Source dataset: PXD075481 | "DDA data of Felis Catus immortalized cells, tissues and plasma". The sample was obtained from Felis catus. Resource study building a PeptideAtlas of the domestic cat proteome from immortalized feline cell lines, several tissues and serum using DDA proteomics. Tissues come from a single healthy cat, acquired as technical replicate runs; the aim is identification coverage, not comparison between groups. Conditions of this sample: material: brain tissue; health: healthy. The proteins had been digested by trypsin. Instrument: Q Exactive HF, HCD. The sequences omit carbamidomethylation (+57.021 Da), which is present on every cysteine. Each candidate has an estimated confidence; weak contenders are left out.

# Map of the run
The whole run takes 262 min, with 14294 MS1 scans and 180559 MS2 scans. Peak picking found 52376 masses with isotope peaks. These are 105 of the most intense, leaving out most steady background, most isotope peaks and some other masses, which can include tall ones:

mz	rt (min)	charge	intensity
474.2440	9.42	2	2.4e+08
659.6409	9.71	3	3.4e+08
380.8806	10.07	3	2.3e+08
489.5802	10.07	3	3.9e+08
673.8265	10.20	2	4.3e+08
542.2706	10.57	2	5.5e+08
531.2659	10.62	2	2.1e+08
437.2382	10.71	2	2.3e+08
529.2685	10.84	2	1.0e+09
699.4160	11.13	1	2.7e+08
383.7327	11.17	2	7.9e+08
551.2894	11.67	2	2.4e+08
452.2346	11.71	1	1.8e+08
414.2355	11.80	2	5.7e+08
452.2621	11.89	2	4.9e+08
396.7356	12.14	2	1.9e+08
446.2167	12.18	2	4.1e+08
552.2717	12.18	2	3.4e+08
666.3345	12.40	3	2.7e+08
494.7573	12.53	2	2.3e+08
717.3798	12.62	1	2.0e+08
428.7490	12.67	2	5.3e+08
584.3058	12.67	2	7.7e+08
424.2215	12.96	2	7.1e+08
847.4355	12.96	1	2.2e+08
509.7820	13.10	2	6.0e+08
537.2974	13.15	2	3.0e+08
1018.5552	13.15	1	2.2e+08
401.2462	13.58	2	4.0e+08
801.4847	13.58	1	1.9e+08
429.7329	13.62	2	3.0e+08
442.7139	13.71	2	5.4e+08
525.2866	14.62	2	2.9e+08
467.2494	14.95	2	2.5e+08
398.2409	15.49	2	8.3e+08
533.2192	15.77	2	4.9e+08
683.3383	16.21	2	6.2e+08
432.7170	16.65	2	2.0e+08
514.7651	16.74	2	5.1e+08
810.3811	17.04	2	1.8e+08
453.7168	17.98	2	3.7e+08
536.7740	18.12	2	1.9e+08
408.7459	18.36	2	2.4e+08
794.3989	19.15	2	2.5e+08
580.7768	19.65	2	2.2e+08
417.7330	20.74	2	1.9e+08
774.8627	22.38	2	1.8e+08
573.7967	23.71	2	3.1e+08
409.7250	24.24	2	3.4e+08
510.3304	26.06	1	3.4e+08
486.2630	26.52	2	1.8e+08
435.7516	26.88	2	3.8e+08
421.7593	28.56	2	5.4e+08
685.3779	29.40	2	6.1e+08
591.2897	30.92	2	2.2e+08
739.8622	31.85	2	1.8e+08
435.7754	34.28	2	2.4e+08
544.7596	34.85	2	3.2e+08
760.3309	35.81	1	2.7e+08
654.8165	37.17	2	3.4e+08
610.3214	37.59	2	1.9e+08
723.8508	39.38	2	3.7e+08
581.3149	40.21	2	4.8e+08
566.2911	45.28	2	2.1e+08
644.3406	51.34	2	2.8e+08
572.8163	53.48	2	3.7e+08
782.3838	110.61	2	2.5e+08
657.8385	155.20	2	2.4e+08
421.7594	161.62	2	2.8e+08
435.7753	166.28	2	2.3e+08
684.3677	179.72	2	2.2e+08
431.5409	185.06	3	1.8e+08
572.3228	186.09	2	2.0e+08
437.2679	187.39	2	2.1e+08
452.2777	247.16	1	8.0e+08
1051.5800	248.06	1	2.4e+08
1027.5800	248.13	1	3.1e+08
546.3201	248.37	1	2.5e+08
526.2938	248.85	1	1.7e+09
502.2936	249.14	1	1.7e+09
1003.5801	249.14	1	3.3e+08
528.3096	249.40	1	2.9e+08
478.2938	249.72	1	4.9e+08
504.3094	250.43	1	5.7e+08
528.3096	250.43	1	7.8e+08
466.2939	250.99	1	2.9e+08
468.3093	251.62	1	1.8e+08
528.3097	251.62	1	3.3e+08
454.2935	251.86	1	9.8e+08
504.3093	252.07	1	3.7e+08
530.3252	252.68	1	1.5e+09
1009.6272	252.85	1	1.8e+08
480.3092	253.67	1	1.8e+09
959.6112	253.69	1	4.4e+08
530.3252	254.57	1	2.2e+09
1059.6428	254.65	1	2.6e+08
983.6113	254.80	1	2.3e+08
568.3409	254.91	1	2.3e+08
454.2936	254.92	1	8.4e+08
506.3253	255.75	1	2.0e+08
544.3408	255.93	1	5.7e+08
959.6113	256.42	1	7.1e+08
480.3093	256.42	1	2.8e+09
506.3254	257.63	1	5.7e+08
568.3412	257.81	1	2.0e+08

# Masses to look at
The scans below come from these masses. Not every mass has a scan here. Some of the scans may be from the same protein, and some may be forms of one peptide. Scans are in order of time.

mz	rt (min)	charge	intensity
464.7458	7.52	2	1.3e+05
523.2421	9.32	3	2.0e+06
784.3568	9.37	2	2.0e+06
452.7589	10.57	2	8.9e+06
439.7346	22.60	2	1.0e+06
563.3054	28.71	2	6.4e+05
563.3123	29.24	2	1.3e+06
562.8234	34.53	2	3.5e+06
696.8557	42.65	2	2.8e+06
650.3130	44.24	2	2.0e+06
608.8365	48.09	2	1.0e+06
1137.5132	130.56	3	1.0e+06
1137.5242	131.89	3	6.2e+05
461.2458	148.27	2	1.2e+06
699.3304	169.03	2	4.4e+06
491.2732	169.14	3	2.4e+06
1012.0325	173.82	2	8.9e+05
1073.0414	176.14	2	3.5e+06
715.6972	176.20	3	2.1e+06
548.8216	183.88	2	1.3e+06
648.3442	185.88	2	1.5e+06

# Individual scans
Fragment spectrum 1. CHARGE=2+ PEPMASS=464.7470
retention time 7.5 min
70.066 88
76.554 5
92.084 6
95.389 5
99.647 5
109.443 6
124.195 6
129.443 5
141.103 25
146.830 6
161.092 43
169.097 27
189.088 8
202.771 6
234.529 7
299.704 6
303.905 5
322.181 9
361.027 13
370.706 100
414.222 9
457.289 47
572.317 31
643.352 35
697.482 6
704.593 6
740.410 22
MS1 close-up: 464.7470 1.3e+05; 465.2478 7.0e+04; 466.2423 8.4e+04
Best match: TSPADGKPR (strong, 90%)
Annotated peaks:
m/z 457.289: y4
m/z 572.317: y5
m/z 643.352: y6
m/z 322.181: y6^2
m/z 740.410: y7
m/z 370.706: y7^2
m/z 414.222: y8^2
m/z 189.088: b2
m/z 161.092: a2
m/z 141.103: internal PA-CO
m/z 169.097: internal PA
m/z 70.066: immonium P

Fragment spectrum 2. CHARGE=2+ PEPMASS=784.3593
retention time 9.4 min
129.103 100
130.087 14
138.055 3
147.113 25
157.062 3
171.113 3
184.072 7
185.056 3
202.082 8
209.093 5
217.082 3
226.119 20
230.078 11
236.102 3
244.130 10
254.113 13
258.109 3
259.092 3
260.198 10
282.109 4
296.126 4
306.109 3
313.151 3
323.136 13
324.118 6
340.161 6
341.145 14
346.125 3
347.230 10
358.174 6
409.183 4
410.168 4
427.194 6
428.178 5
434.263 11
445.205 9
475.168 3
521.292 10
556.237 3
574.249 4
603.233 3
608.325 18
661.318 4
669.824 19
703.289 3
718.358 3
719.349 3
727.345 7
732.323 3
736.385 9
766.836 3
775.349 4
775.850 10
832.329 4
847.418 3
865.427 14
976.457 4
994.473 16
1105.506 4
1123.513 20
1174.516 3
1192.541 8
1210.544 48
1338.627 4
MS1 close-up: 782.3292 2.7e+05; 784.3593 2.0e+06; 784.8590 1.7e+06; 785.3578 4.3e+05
Best match: NDKSEEEQSSSSLK (very strong, 99%)
Annotated peaks:
m/z 147.113: y1
m/z 260.198: y2
m/z 347.230: y3
m/z 434.263: y4
m/z 521.292: y5
m/z 608.325: y6
m/z 736.385: y7
m/z 865.427: y8
m/z 994.473: y9
m/z 1123.513: y10
m/z 1210.544: y11
m/z 669.824: y12^2
m/z 727.345: y13^2
m/z 230.078: b2
m/z 358.174: b3
m/z 445.205: b4
m/z 574.249: b5
m/z 703.289: b6
m/z 832.329: b7
m/z 129.103: y1-H2O
m/z 130.087: y1-NH3
m/z 847.418: y8-H2O
m/z 976.457: y9-H2O
m/z 1105.506: y10-H2O
m/z 1192.541: y11-H2O
m/z 340.161: b3-H2O
m/z 341.145: b3-NH3
m/z 427.194: b4-H2O
m/z 428.178: b4-NH3
m/z 556.237: b5-H2O
m/z 202.082: a2
m/z 775.349: parent-H2O^2
m/z 775.850: parent-NH3^2
m/z 217.082: internal SE
m/z 244.130: internal DK
m/z 258.109: internal EQ
m/z 259.092: internal EE
m/z 346.125: internal SEE
m/z 475.168: internal SEEE

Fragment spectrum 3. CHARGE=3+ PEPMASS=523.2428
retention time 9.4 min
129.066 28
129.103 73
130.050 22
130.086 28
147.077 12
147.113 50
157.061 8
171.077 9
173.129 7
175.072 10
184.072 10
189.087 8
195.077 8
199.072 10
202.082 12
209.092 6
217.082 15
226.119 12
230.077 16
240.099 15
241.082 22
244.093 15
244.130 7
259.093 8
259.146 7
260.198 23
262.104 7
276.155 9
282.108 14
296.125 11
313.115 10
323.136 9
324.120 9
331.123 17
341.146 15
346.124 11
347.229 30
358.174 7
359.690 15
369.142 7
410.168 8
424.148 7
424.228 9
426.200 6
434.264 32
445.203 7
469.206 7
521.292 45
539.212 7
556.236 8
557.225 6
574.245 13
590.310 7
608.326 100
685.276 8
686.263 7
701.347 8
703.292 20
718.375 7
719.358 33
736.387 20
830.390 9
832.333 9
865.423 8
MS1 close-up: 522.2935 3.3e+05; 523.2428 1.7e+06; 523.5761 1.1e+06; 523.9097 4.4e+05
Same neutral mass as scan 2, in a different charge state and at about the same time. Recurring here: that scan's y1, y2, y3, y4, y5, y6, y7 and y8.
Best match: NDKSEEEQSSSSLK (very strong, 99%)
Annotated peaks:
m/z 147.113: y1
m/z 260.198: y2
m/z 347.229: y3
m/z 434.264: y4
m/z 521.292: y5
m/z 608.326: y6
m/z 736.387: y7
m/z 865.423: y8
m/z 230.077: b2
m/z 358.174: b3
m/z 445.203: b4
m/z 574.245: b5
m/z 703.292: b6
m/z 832.333: b7
m/z 129.103: y1-H2O
m/z 130.086: y1-NH3
m/z 590.310: y6-H2O
m/z 718.375: y7-H2O
m/z 719.358: y7-NH3
m/z 359.690: y7-H2O^2
m/z 341.146: b3-NH3
m/z 171.077: b3-NH3^2
m/z 556.236: b5-H2O
m/z 557.225: b5-NH3
m/z 685.276: b6-H2O
m/z 686.263: b6-NH3
m/z 202.082: a2
m/z 147.077: internal SS-CO
m/z 157.061: internal SS-H2O
m/z 175.072: internal SS
m/z 189.087: internal SE-CO
m/z 199.072: internal SE-H2O
m/z 217.082: internal SE
m/z 241.082: internal EE-H2O
m/z 244.093: internal SSS-H2O
m/z 244.130: internal DK
m/z 259.093: internal EE
m/z 262.104: internal SSS
m/z 346.124: internal SEE

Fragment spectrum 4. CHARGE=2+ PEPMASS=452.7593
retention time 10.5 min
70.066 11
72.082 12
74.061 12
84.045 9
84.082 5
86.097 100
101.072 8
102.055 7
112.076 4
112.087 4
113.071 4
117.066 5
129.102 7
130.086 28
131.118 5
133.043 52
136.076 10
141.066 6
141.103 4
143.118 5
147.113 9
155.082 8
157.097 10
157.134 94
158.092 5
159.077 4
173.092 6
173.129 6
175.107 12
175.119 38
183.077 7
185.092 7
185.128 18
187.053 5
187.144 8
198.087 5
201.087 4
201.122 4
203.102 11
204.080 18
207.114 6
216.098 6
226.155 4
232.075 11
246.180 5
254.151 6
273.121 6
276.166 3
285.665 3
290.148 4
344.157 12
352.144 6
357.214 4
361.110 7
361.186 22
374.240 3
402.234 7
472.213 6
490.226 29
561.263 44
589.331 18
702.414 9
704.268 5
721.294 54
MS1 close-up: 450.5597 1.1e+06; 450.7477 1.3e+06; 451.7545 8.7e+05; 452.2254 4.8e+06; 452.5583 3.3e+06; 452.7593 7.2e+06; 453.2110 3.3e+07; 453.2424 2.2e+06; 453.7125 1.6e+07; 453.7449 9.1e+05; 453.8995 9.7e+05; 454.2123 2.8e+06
Best match: TTISQQVK (very strong, 99%)
Annotated peaks:
m/z 147.113: y1
m/z 246.180: y2
m/z 374.240: y3
m/z 589.331: y5
m/z 702.414: y6
m/z 402.234: y7^2
m/z 203.102: b2
m/z 129.102: y1-H2O
m/z 130.086: y1-NH3
m/z 357.214: y3-NH3
m/z 185.092: b2-H2O
m/z 74.061: a1
m/z 175.107: a2
m/z 344.157: internal SQQ
m/z 72.082: immonium V
m/z 84.045: immonium Q-NH3
m/z 84.082: immonium K-NH3
m/z 86.097: immonium L/I
m/z 101.072: immonium Q
Probable co-eluting peptide: ALCAEADR (2+), giving y1 175.119, b2 185.128, y2 290.148, y3 361.186, y4 490.226, y5 561.263, y6 721.294

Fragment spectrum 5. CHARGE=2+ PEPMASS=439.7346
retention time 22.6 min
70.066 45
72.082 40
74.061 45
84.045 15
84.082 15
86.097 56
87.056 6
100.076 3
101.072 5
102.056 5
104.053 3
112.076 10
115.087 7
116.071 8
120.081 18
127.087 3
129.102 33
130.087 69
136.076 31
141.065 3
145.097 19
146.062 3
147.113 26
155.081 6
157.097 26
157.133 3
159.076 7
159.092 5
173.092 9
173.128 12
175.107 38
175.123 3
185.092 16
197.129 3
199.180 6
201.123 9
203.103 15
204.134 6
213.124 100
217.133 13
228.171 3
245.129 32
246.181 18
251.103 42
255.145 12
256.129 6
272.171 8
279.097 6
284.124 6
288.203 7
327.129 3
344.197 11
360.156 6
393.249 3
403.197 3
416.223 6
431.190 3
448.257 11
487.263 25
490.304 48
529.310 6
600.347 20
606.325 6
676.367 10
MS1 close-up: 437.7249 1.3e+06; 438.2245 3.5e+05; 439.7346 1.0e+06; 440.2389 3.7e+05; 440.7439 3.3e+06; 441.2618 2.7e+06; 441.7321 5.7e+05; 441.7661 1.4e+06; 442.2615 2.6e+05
Best match: TTADPFVK (very strong, 99%)
Annotated peaks:
m/z 147.113: y1
m/z 246.181: y2
m/z 393.249: y3
m/z 490.304: y4
m/z 676.367: y6
m/z 203.103: b2
m/z 129.102: y1-H2O
m/z 130.087: y1-NH3
m/z 228.171: y2-H2O
m/z 185.092: b2-H2O
m/z 256.129: b3-H2O
m/z 74.061: a1
m/z 175.107: a2
m/z 284.124: internal ADP
m/z 344.197: internal PFV
m/z 360.156: internal DPF
m/z 431.190: internal ADPF
m/z 70.066: immonium P
m/z 72.082: immonium V
m/z 84.082: immonium K-NH3
m/z 120.081: immonium F

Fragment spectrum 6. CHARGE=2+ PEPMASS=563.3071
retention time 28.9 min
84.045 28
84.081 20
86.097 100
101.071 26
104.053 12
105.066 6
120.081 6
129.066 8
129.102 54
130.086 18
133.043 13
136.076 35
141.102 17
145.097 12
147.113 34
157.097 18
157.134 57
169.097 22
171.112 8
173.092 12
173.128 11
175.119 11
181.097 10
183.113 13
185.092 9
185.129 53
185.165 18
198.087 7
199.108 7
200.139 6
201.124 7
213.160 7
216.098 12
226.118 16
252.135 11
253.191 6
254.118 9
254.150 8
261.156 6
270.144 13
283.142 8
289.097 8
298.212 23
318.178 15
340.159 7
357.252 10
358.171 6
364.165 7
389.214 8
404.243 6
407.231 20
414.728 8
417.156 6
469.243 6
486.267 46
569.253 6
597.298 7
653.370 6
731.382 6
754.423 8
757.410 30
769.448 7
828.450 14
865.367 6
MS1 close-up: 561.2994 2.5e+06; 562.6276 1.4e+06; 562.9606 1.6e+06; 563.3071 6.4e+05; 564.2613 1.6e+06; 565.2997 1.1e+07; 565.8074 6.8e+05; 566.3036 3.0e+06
Best match: APTVPESSPLK (very strong, 99%)
Annotated peaks:
m/z 147.113: y1
m/z 357.252: y3
m/z 757.410: y7
m/z 169.097: b2
m/z 270.144: b3
m/z 129.102: y1-H2O
m/z 130.086: y1-NH3
m/z 252.135: b3-H2O
m/z 141.102: a2
m/z 84.045: immonium E-H2O
m/z 84.081: immonium K-NH3
m/z 86.097: immonium L/I

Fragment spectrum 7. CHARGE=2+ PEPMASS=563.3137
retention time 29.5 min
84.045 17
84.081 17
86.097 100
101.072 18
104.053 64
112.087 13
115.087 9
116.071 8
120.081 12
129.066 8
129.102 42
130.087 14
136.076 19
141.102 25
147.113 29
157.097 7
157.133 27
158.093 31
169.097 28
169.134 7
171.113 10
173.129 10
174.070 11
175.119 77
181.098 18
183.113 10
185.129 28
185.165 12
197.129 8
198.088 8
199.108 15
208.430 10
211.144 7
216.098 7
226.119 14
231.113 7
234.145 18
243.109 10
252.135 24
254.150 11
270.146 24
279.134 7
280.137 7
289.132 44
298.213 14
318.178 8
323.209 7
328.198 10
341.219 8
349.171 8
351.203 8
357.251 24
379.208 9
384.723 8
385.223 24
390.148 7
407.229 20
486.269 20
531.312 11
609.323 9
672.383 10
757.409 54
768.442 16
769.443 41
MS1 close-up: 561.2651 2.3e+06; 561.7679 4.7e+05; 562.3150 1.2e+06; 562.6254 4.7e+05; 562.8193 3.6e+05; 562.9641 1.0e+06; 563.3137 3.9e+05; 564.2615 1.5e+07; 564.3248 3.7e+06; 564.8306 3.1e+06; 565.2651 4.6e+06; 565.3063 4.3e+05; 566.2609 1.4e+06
The same precursor as scan 6. Recurring here: that scan's b2, b3, y1, y3 and y7.
Best match: APTVPESSPLK (very strong, 99%)
Annotated peaks:
m/z 147.113: y1
m/z 357.251: y3
m/z 531.312: y5
m/z 757.409: y7
m/z 379.208: y7^2
m/z 169.097: b2
m/z 270.146: b3
m/z 129.102: y1-H2O
m/z 130.087: y1-NH3
m/z 252.135: b3-H2O
m/z 351.203: b4-H2O
m/z 141.102: a2
m/z 84.045: immonium E-H2O
m/z 84.081: immonium K-NH3
m/z 86.097: immonium L/I

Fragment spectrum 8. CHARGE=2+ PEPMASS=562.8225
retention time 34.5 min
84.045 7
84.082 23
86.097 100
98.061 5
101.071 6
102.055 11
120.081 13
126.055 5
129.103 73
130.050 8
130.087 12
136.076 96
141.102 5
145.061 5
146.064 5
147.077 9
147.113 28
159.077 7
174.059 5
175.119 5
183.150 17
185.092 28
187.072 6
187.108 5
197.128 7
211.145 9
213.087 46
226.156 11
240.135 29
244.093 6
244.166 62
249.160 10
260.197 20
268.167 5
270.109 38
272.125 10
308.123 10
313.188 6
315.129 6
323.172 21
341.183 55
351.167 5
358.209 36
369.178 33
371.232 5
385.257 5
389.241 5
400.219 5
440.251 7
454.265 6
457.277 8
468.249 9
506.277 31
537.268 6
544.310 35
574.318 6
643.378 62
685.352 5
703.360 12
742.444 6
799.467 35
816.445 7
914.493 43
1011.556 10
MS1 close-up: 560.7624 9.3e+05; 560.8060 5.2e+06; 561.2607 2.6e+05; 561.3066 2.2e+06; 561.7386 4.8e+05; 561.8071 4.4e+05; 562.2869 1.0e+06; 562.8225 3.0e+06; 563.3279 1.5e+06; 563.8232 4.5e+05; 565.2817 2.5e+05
Best match: IPDGVVSVNPK (very strong, 99%)
Annotated peaks:
m/z 147.113: y1
m/z 244.166: y2
m/z 358.209: y3
m/z 457.277: y4
m/z 544.310: y5
m/z 643.378: y6
m/z 742.444: y7
m/z 799.467: y8
m/z 914.493: y9
m/z 1011.556: y10
m/z 506.277: y10^2
m/z 211.145: b2
m/z 129.103: y1-H2O
m/z 130.087: y1-NH3
m/z 226.156: y2-H2O
m/z 341.183: y3-NH3
m/z 440.251: y4-NH3
m/z 313.188: y6-H2O^2
m/z 183.150: a2
m/z 185.092: internal PD-CO
m/z 187.108: internal VS
m/z 213.087: internal PD
m/z 270.109: internal PDG
m/z 272.125: internal DGV
m/z 369.178: internal PDGV
m/z 400.219: internal VSVN
m/z 468.249: internal PDGVV
m/z 84.082: immonium K-NH3
m/z 86.097: immonium L/I

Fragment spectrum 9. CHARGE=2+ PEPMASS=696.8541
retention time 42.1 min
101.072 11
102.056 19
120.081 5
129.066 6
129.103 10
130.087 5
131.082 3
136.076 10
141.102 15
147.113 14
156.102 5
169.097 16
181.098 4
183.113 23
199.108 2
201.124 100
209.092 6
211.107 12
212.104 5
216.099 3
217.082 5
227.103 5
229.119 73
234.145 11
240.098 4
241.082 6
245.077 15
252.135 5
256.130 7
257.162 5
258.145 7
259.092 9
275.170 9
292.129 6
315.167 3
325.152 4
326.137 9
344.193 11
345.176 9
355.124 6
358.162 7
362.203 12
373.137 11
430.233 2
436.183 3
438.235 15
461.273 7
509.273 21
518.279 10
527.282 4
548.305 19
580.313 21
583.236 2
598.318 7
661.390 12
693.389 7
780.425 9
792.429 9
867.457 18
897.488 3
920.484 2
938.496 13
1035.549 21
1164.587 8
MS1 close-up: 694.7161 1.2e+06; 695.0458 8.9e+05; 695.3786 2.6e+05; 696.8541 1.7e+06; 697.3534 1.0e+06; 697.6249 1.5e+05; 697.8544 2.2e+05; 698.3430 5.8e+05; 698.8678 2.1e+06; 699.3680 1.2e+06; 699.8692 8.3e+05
Best match: VEEPASSLAAYQK (very strong, 99%)
Annotated peaks:
m/z 147.113: y1
m/z 275.170: y2
m/z 438.235: y3
m/z 509.273: y4
m/z 580.313: y5
m/z 693.389: y6
m/z 780.425: y7
m/z 867.457: y8
m/z 938.496: y9
m/z 1035.549: y10
m/z 518.279: y10^2
m/z 1164.587: y11
m/z 229.119: b2
m/z 358.162: b3
m/z 129.103: y1-H2O
m/z 130.087: y1-NH3
m/z 257.162: y2-H2O
m/z 258.145: y2-NH3
m/z 920.484: y9-H2O
m/z 211.107: b2-H2O
m/z 201.124: a2
m/z 141.102: internal PA-CO
m/z 169.097: internal PA
m/z 199.108: internal EP-CO
m/z 209.092: internal EP-H2O
m/z 227.103: internal EP
m/z 241.082: internal EE-H2O
m/z 256.130: internal PAS
m/z 259.092: internal EE
m/z 292.129: internal YQ
m/z 527.282: internal PASSLA
m/z 101.072: immonium Q
m/z 102.056: immonium E
m/z 136.076: immonium Y

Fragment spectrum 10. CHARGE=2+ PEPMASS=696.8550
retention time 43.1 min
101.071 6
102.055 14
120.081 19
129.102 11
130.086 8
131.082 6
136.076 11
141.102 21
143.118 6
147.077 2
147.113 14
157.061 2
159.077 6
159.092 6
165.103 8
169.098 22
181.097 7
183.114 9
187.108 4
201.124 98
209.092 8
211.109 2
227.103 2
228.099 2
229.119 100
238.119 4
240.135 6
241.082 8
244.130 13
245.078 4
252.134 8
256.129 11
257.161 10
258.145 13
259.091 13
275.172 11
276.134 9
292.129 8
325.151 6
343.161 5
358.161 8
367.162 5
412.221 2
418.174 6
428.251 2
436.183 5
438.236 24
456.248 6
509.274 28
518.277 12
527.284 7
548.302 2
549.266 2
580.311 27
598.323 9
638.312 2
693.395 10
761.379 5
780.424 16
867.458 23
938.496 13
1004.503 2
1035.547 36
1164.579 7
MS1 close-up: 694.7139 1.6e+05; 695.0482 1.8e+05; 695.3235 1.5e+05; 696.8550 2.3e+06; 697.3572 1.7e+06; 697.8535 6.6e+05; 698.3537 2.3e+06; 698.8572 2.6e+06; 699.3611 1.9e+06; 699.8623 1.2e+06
Same precursor as scan 9. Recurring here: scan 9's y4, y5, y6, y7, y8, y9, y10 and y10^2.
Best match: VEEPASSLAAYQK (very strong, 99%)
Annotated peaks:
m/z 147.113: y1
m/z 275.172: y2
m/z 438.236: y3
m/z 509.274: y4
m/z 580.311: y5
m/z 693.395: y6
m/z 780.424: y7
m/z 867.458: y8
m/z 938.496: y9
m/z 1035.547: y10
m/z 518.277: y10^2
m/z 229.119: b2
m/z 358.161: b3
m/z 129.102: y1-H2O
m/z 130.086: y1-NH3
m/z 257.161: y2-H2O
m/z 258.145: y2-NH3
m/z 638.312: y12-H2O^2
m/z 211.109: b2-H2O
m/z 201.124: a2
m/z 131.082: internal AS-CO
m/z 141.102: internal PA-CO
m/z 159.077: internal AS
m/z 169.098: internal PA
m/z 209.092: internal EP-H2O
m/z 227.103: internal EP
m/z 238.119: internal PAS-H2O
m/z 241.082: internal EE-H2O
m/z 256.129: internal PAS
m/z 259.091: internal EE
m/z 292.129: internal YQ
m/z 343.161: internal PASS
m/z 456.248: internal PASSL
m/z 527.284: internal PASSLA
m/z 101.071: immonium Q
m/z 102.055: immonium E
m/z 136.076: immonium Y

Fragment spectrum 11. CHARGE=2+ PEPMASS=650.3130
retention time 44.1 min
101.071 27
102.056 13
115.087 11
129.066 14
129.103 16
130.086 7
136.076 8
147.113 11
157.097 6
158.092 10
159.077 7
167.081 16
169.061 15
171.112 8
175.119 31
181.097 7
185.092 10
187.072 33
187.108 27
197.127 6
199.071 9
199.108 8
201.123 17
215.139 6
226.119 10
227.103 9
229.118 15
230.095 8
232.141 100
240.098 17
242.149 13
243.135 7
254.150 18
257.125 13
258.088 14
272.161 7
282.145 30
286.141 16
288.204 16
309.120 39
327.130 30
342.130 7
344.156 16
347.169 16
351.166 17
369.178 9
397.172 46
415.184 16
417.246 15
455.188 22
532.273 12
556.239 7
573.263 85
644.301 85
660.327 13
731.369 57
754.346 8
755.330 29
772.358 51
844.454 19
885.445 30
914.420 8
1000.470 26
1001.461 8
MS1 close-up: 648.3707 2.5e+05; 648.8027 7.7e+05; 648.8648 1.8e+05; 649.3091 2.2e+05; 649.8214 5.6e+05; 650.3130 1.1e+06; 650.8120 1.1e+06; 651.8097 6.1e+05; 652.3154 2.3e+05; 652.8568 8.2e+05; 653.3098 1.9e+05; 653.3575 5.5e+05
Best match: EGLDLQAPEDGR (very strong, 99%)
Annotated peaks:
m/z 175.119: y1
m/z 232.141: y2
m/z 347.169: y3
m/z 573.263: y5
m/z 644.301: y6
m/z 772.358: y7
m/z 885.445: y8
m/z 1000.470: y9
m/z 187.072: b2
m/z 415.184: b4
m/z 158.092: y1-NH3
m/z 556.239: y5-NH3
m/z 754.346: y7-H2O
m/z 755.330: y7-NH3
m/z 169.061: b2-H2O
m/z 282.145: b3-H2O
m/z 397.172: b4-H2O
m/z 102.056: a1
m/z 159.077: a2
m/z 272.161: a3
m/z 171.112: internal GL
m/z 199.108: internal PE-CO
m/z 201.123: internal LD-CO
m/z 227.103: internal PE
m/z 229.118: internal LD
m/z 242.149: internal LQ
m/z 286.141: internal GLD
m/z 342.130: internal PED
m/z 101.071: immonium Q

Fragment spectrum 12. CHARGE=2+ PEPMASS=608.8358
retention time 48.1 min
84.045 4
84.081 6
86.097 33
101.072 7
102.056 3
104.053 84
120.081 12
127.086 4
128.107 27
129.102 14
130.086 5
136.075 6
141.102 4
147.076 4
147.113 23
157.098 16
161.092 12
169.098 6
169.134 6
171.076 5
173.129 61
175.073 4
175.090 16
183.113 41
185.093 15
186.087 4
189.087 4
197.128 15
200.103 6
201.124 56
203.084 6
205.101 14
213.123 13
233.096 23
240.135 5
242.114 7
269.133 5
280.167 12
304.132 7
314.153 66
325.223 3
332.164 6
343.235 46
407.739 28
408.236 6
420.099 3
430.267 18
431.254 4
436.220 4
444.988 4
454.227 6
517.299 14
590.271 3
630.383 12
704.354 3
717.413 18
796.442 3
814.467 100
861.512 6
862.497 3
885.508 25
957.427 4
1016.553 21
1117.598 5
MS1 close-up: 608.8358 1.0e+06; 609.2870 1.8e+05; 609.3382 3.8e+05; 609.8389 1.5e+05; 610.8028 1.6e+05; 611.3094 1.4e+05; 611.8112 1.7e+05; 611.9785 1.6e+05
Best match: VTMAPSLSSPVK (very strong, 99%)
Annotated peaks:
m/z 147.113: y1
m/z 343.235: y3
m/z 430.267: y4
m/z 517.299: y5
m/z 630.383: y6
m/z 717.413: y7
m/z 814.467: y8
m/z 407.739: y8^2
m/z 885.508: y9
m/z 1016.553: y10
m/z 1117.598: y11
m/z 201.124: b2
m/z 332.164: b3
m/z 129.102: y1-H2O
m/z 130.086: y1-NH3
m/z 325.223: y3-H2O
m/z 183.113: b2-H2O
m/z 314.153: b3-H2O
m/z 173.129: a2
m/z 141.102: internal AP-CO
m/z 147.076: internal SS-CO
m/z 157.098: internal PS-CO
m/z 169.098: internal AP
m/z 169.134: internal PV-CO
m/z 175.073: internal SS
m/z 175.090: internal MA-CO
m/z 185.093: internal PS
m/z 197.128: internal PV
m/z 203.084: internal MA
m/z 205.101: internal TM-CO
m/z 233.096: internal TM
m/z 304.132: internal TMA
m/z 84.081: immonium K-NH3
m/z 86.097: immonium L/I
m/z 104.053: immonium M

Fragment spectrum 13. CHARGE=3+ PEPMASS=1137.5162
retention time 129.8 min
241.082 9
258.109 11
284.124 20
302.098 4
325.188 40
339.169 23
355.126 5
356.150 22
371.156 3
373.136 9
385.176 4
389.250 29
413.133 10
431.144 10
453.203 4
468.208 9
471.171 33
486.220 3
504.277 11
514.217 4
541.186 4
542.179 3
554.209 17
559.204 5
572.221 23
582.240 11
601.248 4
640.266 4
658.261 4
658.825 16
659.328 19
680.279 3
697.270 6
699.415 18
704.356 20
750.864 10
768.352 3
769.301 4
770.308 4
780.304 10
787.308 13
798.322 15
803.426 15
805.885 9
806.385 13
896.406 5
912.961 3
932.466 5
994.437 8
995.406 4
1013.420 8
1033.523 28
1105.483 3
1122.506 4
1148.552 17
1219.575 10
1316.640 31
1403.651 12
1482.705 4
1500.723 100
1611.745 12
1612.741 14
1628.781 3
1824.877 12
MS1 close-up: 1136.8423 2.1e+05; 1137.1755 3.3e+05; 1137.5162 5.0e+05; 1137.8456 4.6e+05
Best match: EVQEDGEPEPEEDTPVQPSPADTEVAEDTLR with an M+2 precursor (very strong, 98%)
Annotated peaks:
m/z 389.250: y3
m/z 504.277: y4
m/z 704.356: y6
m/z 803.426: y7
m/z 932.466: y8
m/z 1033.523: y9
m/z 1148.552: y10
m/z 1219.575: y11
m/z 1316.640: y12
m/z 658.825: y12^2
m/z 1403.651: y13
m/z 1500.723: y14
m/z 750.864: y14^2
m/z 1628.781: y15
m/z 1824.877: y17
m/z 912.961: y17^2
m/z 486.220: b4
m/z 601.248: b5
m/z 658.261: b6
m/z 787.308: b7
m/z 1013.420: b9
m/z 1482.705: y14-H2O
m/z 1611.745: y15-NH3
m/z 805.885: y15-H2O^2
m/z 806.385: y15-NH3^2
m/z 339.169: b3-H2O
m/z 468.208: b4-H2O
m/z 640.266: b6-H2O
m/z 769.301: b7-H2O
m/z 995.406: b9-H2O
m/z 258.109: internal QE
m/z 284.124: internal GEP
m/z 302.098: internal EDG
m/z 325.188: internal PVQ
m/z 355.126: internal QED-H2O
m/z 371.156: internal SPAD
m/z 373.136: internal QED
m/z 431.144: internal EDGE
m/z 471.171: internal PEED
m/z 514.217: internal PADTE
m/z 572.221: internal PEEDT
m/z 582.240: internal PEPEE
m/z 697.270: internal PEPEED
m/z 659.328: y12^2 M+1
m/z 770.308: b7-H2O M+1
m/z 1612.741: y15-NH3 M+1

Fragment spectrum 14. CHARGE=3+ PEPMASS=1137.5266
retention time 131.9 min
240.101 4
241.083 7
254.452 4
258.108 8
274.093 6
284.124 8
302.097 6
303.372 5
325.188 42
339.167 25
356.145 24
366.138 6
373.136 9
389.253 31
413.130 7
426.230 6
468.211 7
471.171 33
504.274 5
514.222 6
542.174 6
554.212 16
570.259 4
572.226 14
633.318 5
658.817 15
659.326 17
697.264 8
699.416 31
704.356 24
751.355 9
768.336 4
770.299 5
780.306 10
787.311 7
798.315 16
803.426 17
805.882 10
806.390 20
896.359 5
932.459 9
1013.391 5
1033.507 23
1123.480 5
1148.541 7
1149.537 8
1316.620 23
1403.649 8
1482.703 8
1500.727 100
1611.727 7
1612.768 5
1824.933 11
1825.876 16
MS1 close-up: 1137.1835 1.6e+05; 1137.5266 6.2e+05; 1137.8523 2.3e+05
Best match: EVQEDGEPEPEEDTPVQPSPADTEVAEDTLR with an M+2 precursor (moderate, 80%); EVQEDGEPEPEEDTPVQ(+0.98)PSPADTEVAEDTLR with an M+1 precursor (very weak, 5%)
Deamidation and a 13C precursor both add about 1 Da.
Annotated peaks (best match):
m/z 389.253: y3
m/z 504.274: y4
m/z 633.318: y5
m/z 704.356: y6
m/z 803.426: y7
m/z 932.459: y8
m/z 1033.507: y9
m/z 1148.541: y10
m/z 1316.620: y12
m/z 658.817: y12^2
m/z 1403.649: y13
m/z 1500.727: y14
m/z 1824.933: y17
m/z 787.311: b7
m/z 1013.391: b9
m/z 1482.703: y14-H2O
m/z 1611.727: y15-NH3
m/z 805.882: y15-H2O^2
m/z 806.390: y15-NH3^2
m/z 339.167: b3-H2O
m/z 468.211: b4-H2O
m/z 258.108: internal QE
m/z 284.124: internal GEP
m/z 302.097: internal EDG
m/z 325.188: internal PVQ
m/z 356.145: internal EPE
m/z 373.136: internal QED
m/z 471.171: internal PEED
m/z 697.264: internal PEPEED
m/z 1149.537: y10 M+1

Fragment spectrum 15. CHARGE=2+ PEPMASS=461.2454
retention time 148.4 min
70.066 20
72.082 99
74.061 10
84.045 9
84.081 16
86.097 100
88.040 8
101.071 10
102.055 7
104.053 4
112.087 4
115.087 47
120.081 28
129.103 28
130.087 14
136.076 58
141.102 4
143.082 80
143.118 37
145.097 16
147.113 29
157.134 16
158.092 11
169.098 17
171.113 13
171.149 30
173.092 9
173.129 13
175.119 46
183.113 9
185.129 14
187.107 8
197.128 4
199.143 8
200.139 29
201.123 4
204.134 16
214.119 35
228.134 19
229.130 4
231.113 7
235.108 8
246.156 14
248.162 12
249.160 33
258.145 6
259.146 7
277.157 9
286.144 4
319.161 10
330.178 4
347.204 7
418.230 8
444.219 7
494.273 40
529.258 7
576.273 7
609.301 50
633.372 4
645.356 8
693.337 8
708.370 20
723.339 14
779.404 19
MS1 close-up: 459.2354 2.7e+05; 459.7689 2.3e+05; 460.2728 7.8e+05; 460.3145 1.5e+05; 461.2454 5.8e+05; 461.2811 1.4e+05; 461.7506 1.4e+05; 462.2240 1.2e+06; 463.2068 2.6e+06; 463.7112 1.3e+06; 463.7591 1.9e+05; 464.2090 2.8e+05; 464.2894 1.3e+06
Best match: AAAVDFTAR (very strong, 99%)
Annotated peaks:
m/z 175.119: y1
m/z 246.156: y2
m/z 347.204: y3
m/z 494.273: y4
m/z 609.301: y5
m/z 708.370: y6
m/z 779.404: y7
m/z 143.082: b2
m/z 214.119: b3
m/z 158.092: y1-NH3
m/z 229.130: y2-NH3
m/z 330.178: y3-NH3
m/z 115.087: a2
m/z 143.118: internal AV-CO
m/z 145.097: internal TA-CO
m/z 171.113: internal AV
m/z 173.092: internal TA
m/z 72.082: immonium V
m/z 74.061: immonium T
m/z 88.040: immonium D
m/z 112.087: immonium R-NH3
m/z 120.081: immonium F

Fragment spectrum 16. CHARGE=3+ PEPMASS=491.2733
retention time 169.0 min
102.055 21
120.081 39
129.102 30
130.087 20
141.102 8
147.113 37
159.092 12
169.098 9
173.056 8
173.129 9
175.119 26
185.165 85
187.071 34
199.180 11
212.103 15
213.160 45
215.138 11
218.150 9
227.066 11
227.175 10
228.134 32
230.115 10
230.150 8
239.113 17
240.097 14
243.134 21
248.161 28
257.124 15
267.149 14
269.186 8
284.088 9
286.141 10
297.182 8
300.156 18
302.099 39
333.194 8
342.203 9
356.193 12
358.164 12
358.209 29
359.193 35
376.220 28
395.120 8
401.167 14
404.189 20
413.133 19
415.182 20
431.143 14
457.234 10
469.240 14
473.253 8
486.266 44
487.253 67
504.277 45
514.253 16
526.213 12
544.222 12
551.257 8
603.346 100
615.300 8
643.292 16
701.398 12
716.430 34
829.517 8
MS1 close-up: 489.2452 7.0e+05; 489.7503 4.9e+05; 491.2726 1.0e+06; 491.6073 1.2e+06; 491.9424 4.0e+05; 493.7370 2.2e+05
Best match: VLEDGELLVQQTK (very strong, 99%)
Annotated peaks:
m/z 147.113: y1
m/z 248.161: y2
m/z 376.220: y3
m/z 504.277: y4
m/z 603.346: y5
m/z 716.430: y6
m/z 829.517: y7
m/z 213.160: b2
m/z 342.203: b3
m/z 457.234: b4
m/z 514.253: b5
m/z 643.292: b6
m/z 129.102: y1-H2O
m/z 130.087: y1-NH3
m/z 230.150: y2-H2O
m/z 358.209: y3-H2O
m/z 359.193: y3-NH3
m/z 486.266: y4-H2O
m/z 487.253: y4-NH3
m/z 185.165: a2
m/z 615.300: a6
m/z 173.056: internal DG
m/z 187.071: internal GE
m/z 199.180: internal LL-CO
m/z 212.103: internal QT-H2O
m/z 215.138: internal LE-CO
m/z 227.175: internal LL
m/z 228.134: internal VQ
m/z 230.115: internal QT
m/z 243.134: internal LE
m/z 257.124: internal QQ
m/z 284.088: internal EDG-H2O
m/z 300.156: internal GEL
m/z 302.099: internal EDG
m/z 356.193: internal VQQ
m/z 358.164: internal LED
m/z 415.182: internal LEDG
m/z 431.143: internal EDGE
m/z 102.055: immonium E

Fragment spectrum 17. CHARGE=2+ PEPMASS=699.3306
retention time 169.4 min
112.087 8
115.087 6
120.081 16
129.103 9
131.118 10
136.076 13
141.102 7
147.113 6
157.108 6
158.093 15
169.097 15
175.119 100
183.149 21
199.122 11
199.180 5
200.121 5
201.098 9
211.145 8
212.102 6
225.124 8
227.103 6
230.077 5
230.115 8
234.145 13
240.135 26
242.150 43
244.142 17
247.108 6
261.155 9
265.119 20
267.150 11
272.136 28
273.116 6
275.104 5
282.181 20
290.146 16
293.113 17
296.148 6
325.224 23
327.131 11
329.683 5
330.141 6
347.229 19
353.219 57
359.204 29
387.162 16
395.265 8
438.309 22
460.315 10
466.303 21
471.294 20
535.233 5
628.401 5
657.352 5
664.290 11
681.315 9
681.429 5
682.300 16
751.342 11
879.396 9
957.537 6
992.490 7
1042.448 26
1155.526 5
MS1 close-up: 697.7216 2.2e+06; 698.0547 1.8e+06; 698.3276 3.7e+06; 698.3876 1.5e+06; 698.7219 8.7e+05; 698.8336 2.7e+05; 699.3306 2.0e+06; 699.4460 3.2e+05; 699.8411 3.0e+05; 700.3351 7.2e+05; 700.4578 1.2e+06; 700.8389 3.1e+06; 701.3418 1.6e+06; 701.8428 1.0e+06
Best match: EYLLQYNDPSR (strong, 90%)
Annotated peaks:
m/z 175.119: y1
m/z 359.204: y3
m/z 751.342: y6
m/z 879.396: y7
m/z 992.490: y8
m/z 293.113: b2
m/z 157.108: y1-H2O
m/z 158.093: y1-NH3
m/z 244.142: y2-H2O
m/z 275.104: b2-H2O
m/z 265.119: a2
m/z 327.131: internal NDP
m/z 112.087: immonium R-NH3
m/z 136.076: immonium Y

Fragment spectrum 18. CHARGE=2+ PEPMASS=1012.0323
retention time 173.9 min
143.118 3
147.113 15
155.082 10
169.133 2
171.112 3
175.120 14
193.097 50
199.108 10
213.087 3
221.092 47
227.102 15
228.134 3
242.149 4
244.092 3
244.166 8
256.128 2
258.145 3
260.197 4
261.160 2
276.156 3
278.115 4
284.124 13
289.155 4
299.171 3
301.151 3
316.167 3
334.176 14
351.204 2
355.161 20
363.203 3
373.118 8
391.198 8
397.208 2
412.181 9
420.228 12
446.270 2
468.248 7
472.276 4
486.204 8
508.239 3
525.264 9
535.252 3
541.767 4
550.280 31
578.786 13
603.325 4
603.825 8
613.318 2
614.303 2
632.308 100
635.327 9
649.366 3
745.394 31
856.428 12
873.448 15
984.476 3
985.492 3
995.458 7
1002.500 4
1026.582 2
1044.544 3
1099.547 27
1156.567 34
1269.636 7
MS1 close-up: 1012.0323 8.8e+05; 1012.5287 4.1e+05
Best match: no reliable match

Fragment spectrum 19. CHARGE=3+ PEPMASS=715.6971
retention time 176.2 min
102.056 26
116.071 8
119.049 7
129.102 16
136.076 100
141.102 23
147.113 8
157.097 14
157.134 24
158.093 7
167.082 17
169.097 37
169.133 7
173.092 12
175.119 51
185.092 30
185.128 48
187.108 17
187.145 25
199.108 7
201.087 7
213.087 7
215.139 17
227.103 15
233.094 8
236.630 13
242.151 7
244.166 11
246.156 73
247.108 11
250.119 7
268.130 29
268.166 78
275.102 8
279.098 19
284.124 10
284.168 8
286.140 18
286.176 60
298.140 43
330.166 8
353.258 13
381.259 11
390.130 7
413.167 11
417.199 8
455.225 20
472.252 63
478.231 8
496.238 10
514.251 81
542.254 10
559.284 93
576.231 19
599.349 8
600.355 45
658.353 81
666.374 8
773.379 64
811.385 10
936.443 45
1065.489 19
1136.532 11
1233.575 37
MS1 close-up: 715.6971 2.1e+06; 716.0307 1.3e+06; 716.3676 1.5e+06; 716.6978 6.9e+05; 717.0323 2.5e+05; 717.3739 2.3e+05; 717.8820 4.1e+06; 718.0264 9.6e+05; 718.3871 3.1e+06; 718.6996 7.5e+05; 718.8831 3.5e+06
Best match: LATLPSTLDPAEYDVSPEAR (very strong, 99%)
Annotated peaks:
m/z 175.119: y1
m/z 246.156: y2
m/z 472.252: y4
m/z 236.630: y4^2
m/z 559.284: y5
m/z 658.353: y6
m/z 773.379: y7
m/z 936.443: y8
m/z 1065.489: y9
m/z 1136.532: y10
m/z 1233.575: y11
m/z 185.128: b2
m/z 286.176: b3
m/z 158.093: y1-NH3
m/z 455.225: y4-NH3
m/z 542.254: y5-NH3
m/z 268.166: b3-H2O
m/z 157.134: a2
m/z 141.102: internal PA-CO
m/z 157.097: internal PS-CO
m/z 167.082: internal PS-H2O
m/z 169.097: internal PA
m/z 173.092: internal AT
m/z 185.092: internal PS
m/z 187.108: internal VS
m/z 187.145: internal TL-CO
m/z 199.108: internal PE-CO
m/z 201.087: internal AE
m/z 213.087: internal DP
m/z 215.139: internal TL
m/z 227.103: internal PE
m/z 268.130: internal PST-H2O
m/z 279.098: internal YD
m/z 284.124: internal DPA
m/z 286.140: internal PST
m/z 298.140: internal PAE
m/z 330.166: internal TLD
m/z 413.167: internal DPAE
m/z 417.199: internal STLD
m/z 514.251: internal PSTLD
m/z 576.231: internal PAEYD
m/z 102.056: immonium E
m/z 136.076: immonium Y

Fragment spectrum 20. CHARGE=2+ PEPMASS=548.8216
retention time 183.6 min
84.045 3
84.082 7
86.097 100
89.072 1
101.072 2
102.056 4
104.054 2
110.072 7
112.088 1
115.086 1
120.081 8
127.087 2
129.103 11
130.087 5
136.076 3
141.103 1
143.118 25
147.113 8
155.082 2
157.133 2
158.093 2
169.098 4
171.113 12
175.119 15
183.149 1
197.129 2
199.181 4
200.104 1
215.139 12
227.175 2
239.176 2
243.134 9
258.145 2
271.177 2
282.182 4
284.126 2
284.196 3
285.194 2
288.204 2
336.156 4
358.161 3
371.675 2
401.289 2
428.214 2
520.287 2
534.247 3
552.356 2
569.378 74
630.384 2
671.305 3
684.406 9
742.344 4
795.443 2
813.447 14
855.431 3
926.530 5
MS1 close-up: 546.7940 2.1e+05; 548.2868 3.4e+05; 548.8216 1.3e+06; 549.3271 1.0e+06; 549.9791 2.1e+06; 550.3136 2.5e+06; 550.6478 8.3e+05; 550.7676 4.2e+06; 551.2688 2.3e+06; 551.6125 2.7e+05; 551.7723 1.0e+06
Best match: GLIEDPALIR (very strong, 99%)
Annotated peaks:
m/z 175.119: y1
m/z 288.204: y2
m/z 401.289: y3
m/z 569.378: y5
m/z 285.194: y5^2
m/z 684.406: y6
m/z 813.447: y7
m/z 926.530: y8
m/z 171.113: b2
m/z 284.196: b3
m/z 158.093: y1-NH3
m/z 271.177: y2-NH3
m/z 552.356: y5-NH3
m/z 795.443: y7-H2O
m/z 143.118: a2
m/z 141.103: internal PA-CO
m/z 169.098: internal PA
m/z 199.181: internal LI-CO
m/z 215.139: internal IE-CO
m/z 227.175: internal LI
m/z 243.134: internal IE
m/z 282.182: internal PAL
m/z 284.126: internal DPA
m/z 358.161: internal IED
m/z 84.045: immonium E-H2O
m/z 86.097: immonium L/I
m/z 102.056: immonium E
m/z 112.088: immonium R-NH3

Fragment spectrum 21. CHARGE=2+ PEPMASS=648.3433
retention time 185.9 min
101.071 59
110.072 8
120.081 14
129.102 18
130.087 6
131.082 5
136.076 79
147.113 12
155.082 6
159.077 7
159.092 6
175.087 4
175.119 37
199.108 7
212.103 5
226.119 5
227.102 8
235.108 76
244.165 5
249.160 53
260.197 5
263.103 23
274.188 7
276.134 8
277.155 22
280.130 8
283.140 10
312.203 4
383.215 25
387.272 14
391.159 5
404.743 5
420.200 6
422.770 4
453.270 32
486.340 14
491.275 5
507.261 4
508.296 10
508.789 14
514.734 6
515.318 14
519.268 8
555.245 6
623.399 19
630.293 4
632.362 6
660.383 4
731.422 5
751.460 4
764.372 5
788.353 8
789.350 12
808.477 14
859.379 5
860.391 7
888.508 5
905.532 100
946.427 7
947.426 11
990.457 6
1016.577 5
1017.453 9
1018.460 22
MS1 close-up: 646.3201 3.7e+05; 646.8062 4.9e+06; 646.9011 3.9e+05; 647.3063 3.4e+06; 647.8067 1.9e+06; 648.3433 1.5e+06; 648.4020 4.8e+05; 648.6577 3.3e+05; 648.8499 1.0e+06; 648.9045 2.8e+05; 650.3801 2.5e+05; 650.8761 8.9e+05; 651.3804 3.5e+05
Best match: DFQPGQHVIVR (very strong, 99%)
Annotated peaks:
m/z 175.119: y1
m/z 274.188: y2
m/z 387.272: y3
m/z 486.340: y4
m/z 623.399: y5
m/z 312.203: y5^2
m/z 751.460: y6
m/z 808.477: y7
m/z 404.743: y7^2
m/z 905.532: y8
m/z 453.270: y8^2
m/z 263.103: b2
m/z 391.159: b3
m/z 888.508: y8-NH3
m/z 508.789: y9-NH3^2
m/z 235.108: a2
m/z 155.082: internal PG
m/z 226.119: internal QP
m/z 276.134: internal FQ
m/z 283.140: internal QPG
m/z 420.200: internal PGQH
m/z 519.268: internal PGQHV
m/z 101.071: immonium Q
m/z 110.072: immonium H
m/z 120.081: immonium F

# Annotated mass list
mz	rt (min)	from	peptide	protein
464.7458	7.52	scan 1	TSPADGKPR	ANK3
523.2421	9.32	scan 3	NDKSEEEQSSSSLK	HNRNPC
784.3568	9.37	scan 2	NDKSEEEQSSSSLK	HNRNPC
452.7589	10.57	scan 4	TTISQQVK	NSF
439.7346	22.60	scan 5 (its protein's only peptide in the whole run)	TTADPFVK	SYT12 (rests on one peptide)
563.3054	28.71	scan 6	APTVPESSPLK	ANK3
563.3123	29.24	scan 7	APTVPESSPLK	ANK3
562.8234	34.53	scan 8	IPDGVVSVNPK	CLSTN1
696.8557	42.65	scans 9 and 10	VEEPASSLAAYQK	ANK3
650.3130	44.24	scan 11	EGLDLQAPEDGR	CLSTN1
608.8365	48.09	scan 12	VTMAPSLSSPVK	ANK3
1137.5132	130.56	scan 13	EVQEDGEPEPEEDTPVQPSPADTEVAEDTLR with an M+2 precursor	TMX4
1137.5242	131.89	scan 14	EVQEDGEPEPEEDTPVQPSPADTEVAEDTLR with an M+2 precursor (uncertain)	TMX4
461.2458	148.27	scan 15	AAAVDFTAR	ANK3
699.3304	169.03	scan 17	EYLLQYNDPSR	NDUFB4
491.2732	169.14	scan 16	VLEDGELLVQQTK	NSF
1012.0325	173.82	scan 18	not assigned	-
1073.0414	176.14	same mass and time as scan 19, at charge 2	LATLPSTLDPAEYDVSPEAR	NDUFB4
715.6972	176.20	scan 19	LATLPSTLDPAEYDVSPEAR	NDUFB4
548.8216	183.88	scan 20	GLIEDPALIR	NDUFB4
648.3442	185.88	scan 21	DFQPGQHVIVR	NSF

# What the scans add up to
- Scans 1, 6, 7, 9, 10, 12 and 15: 5 peptides of Ankyrin 3 (ANK3, A0ABI7YPN3). These scans cover residues 258-266, 1614-1624, 1706-1717, 4406-4418 and 4445-4453 of its 4491 residues.
- Scans 4, 16 and 21: 3 peptides of Vesicle-fusing ATPase (NSF, A0ABI7Y1H0). These scans cover residues 130-140, 619-631 and 794-801 of its 873 residues.
- Scans 8 and 11: 2 peptides of Calsyntenin 1 (CLSTN1, A0ABI8A589). These scans cover residues 547-557 and 737-748 of its 1154 residues.
- Scans 17, 19 and 20: 3 peptides of NADH dehydrogenase [ubiquinone] 1 beta subcomplex subunit 4 (NDUFB4, A0ABI7YHT9). These scans cover residues 11-30, 46-56 and 58-67 of its 136 residues.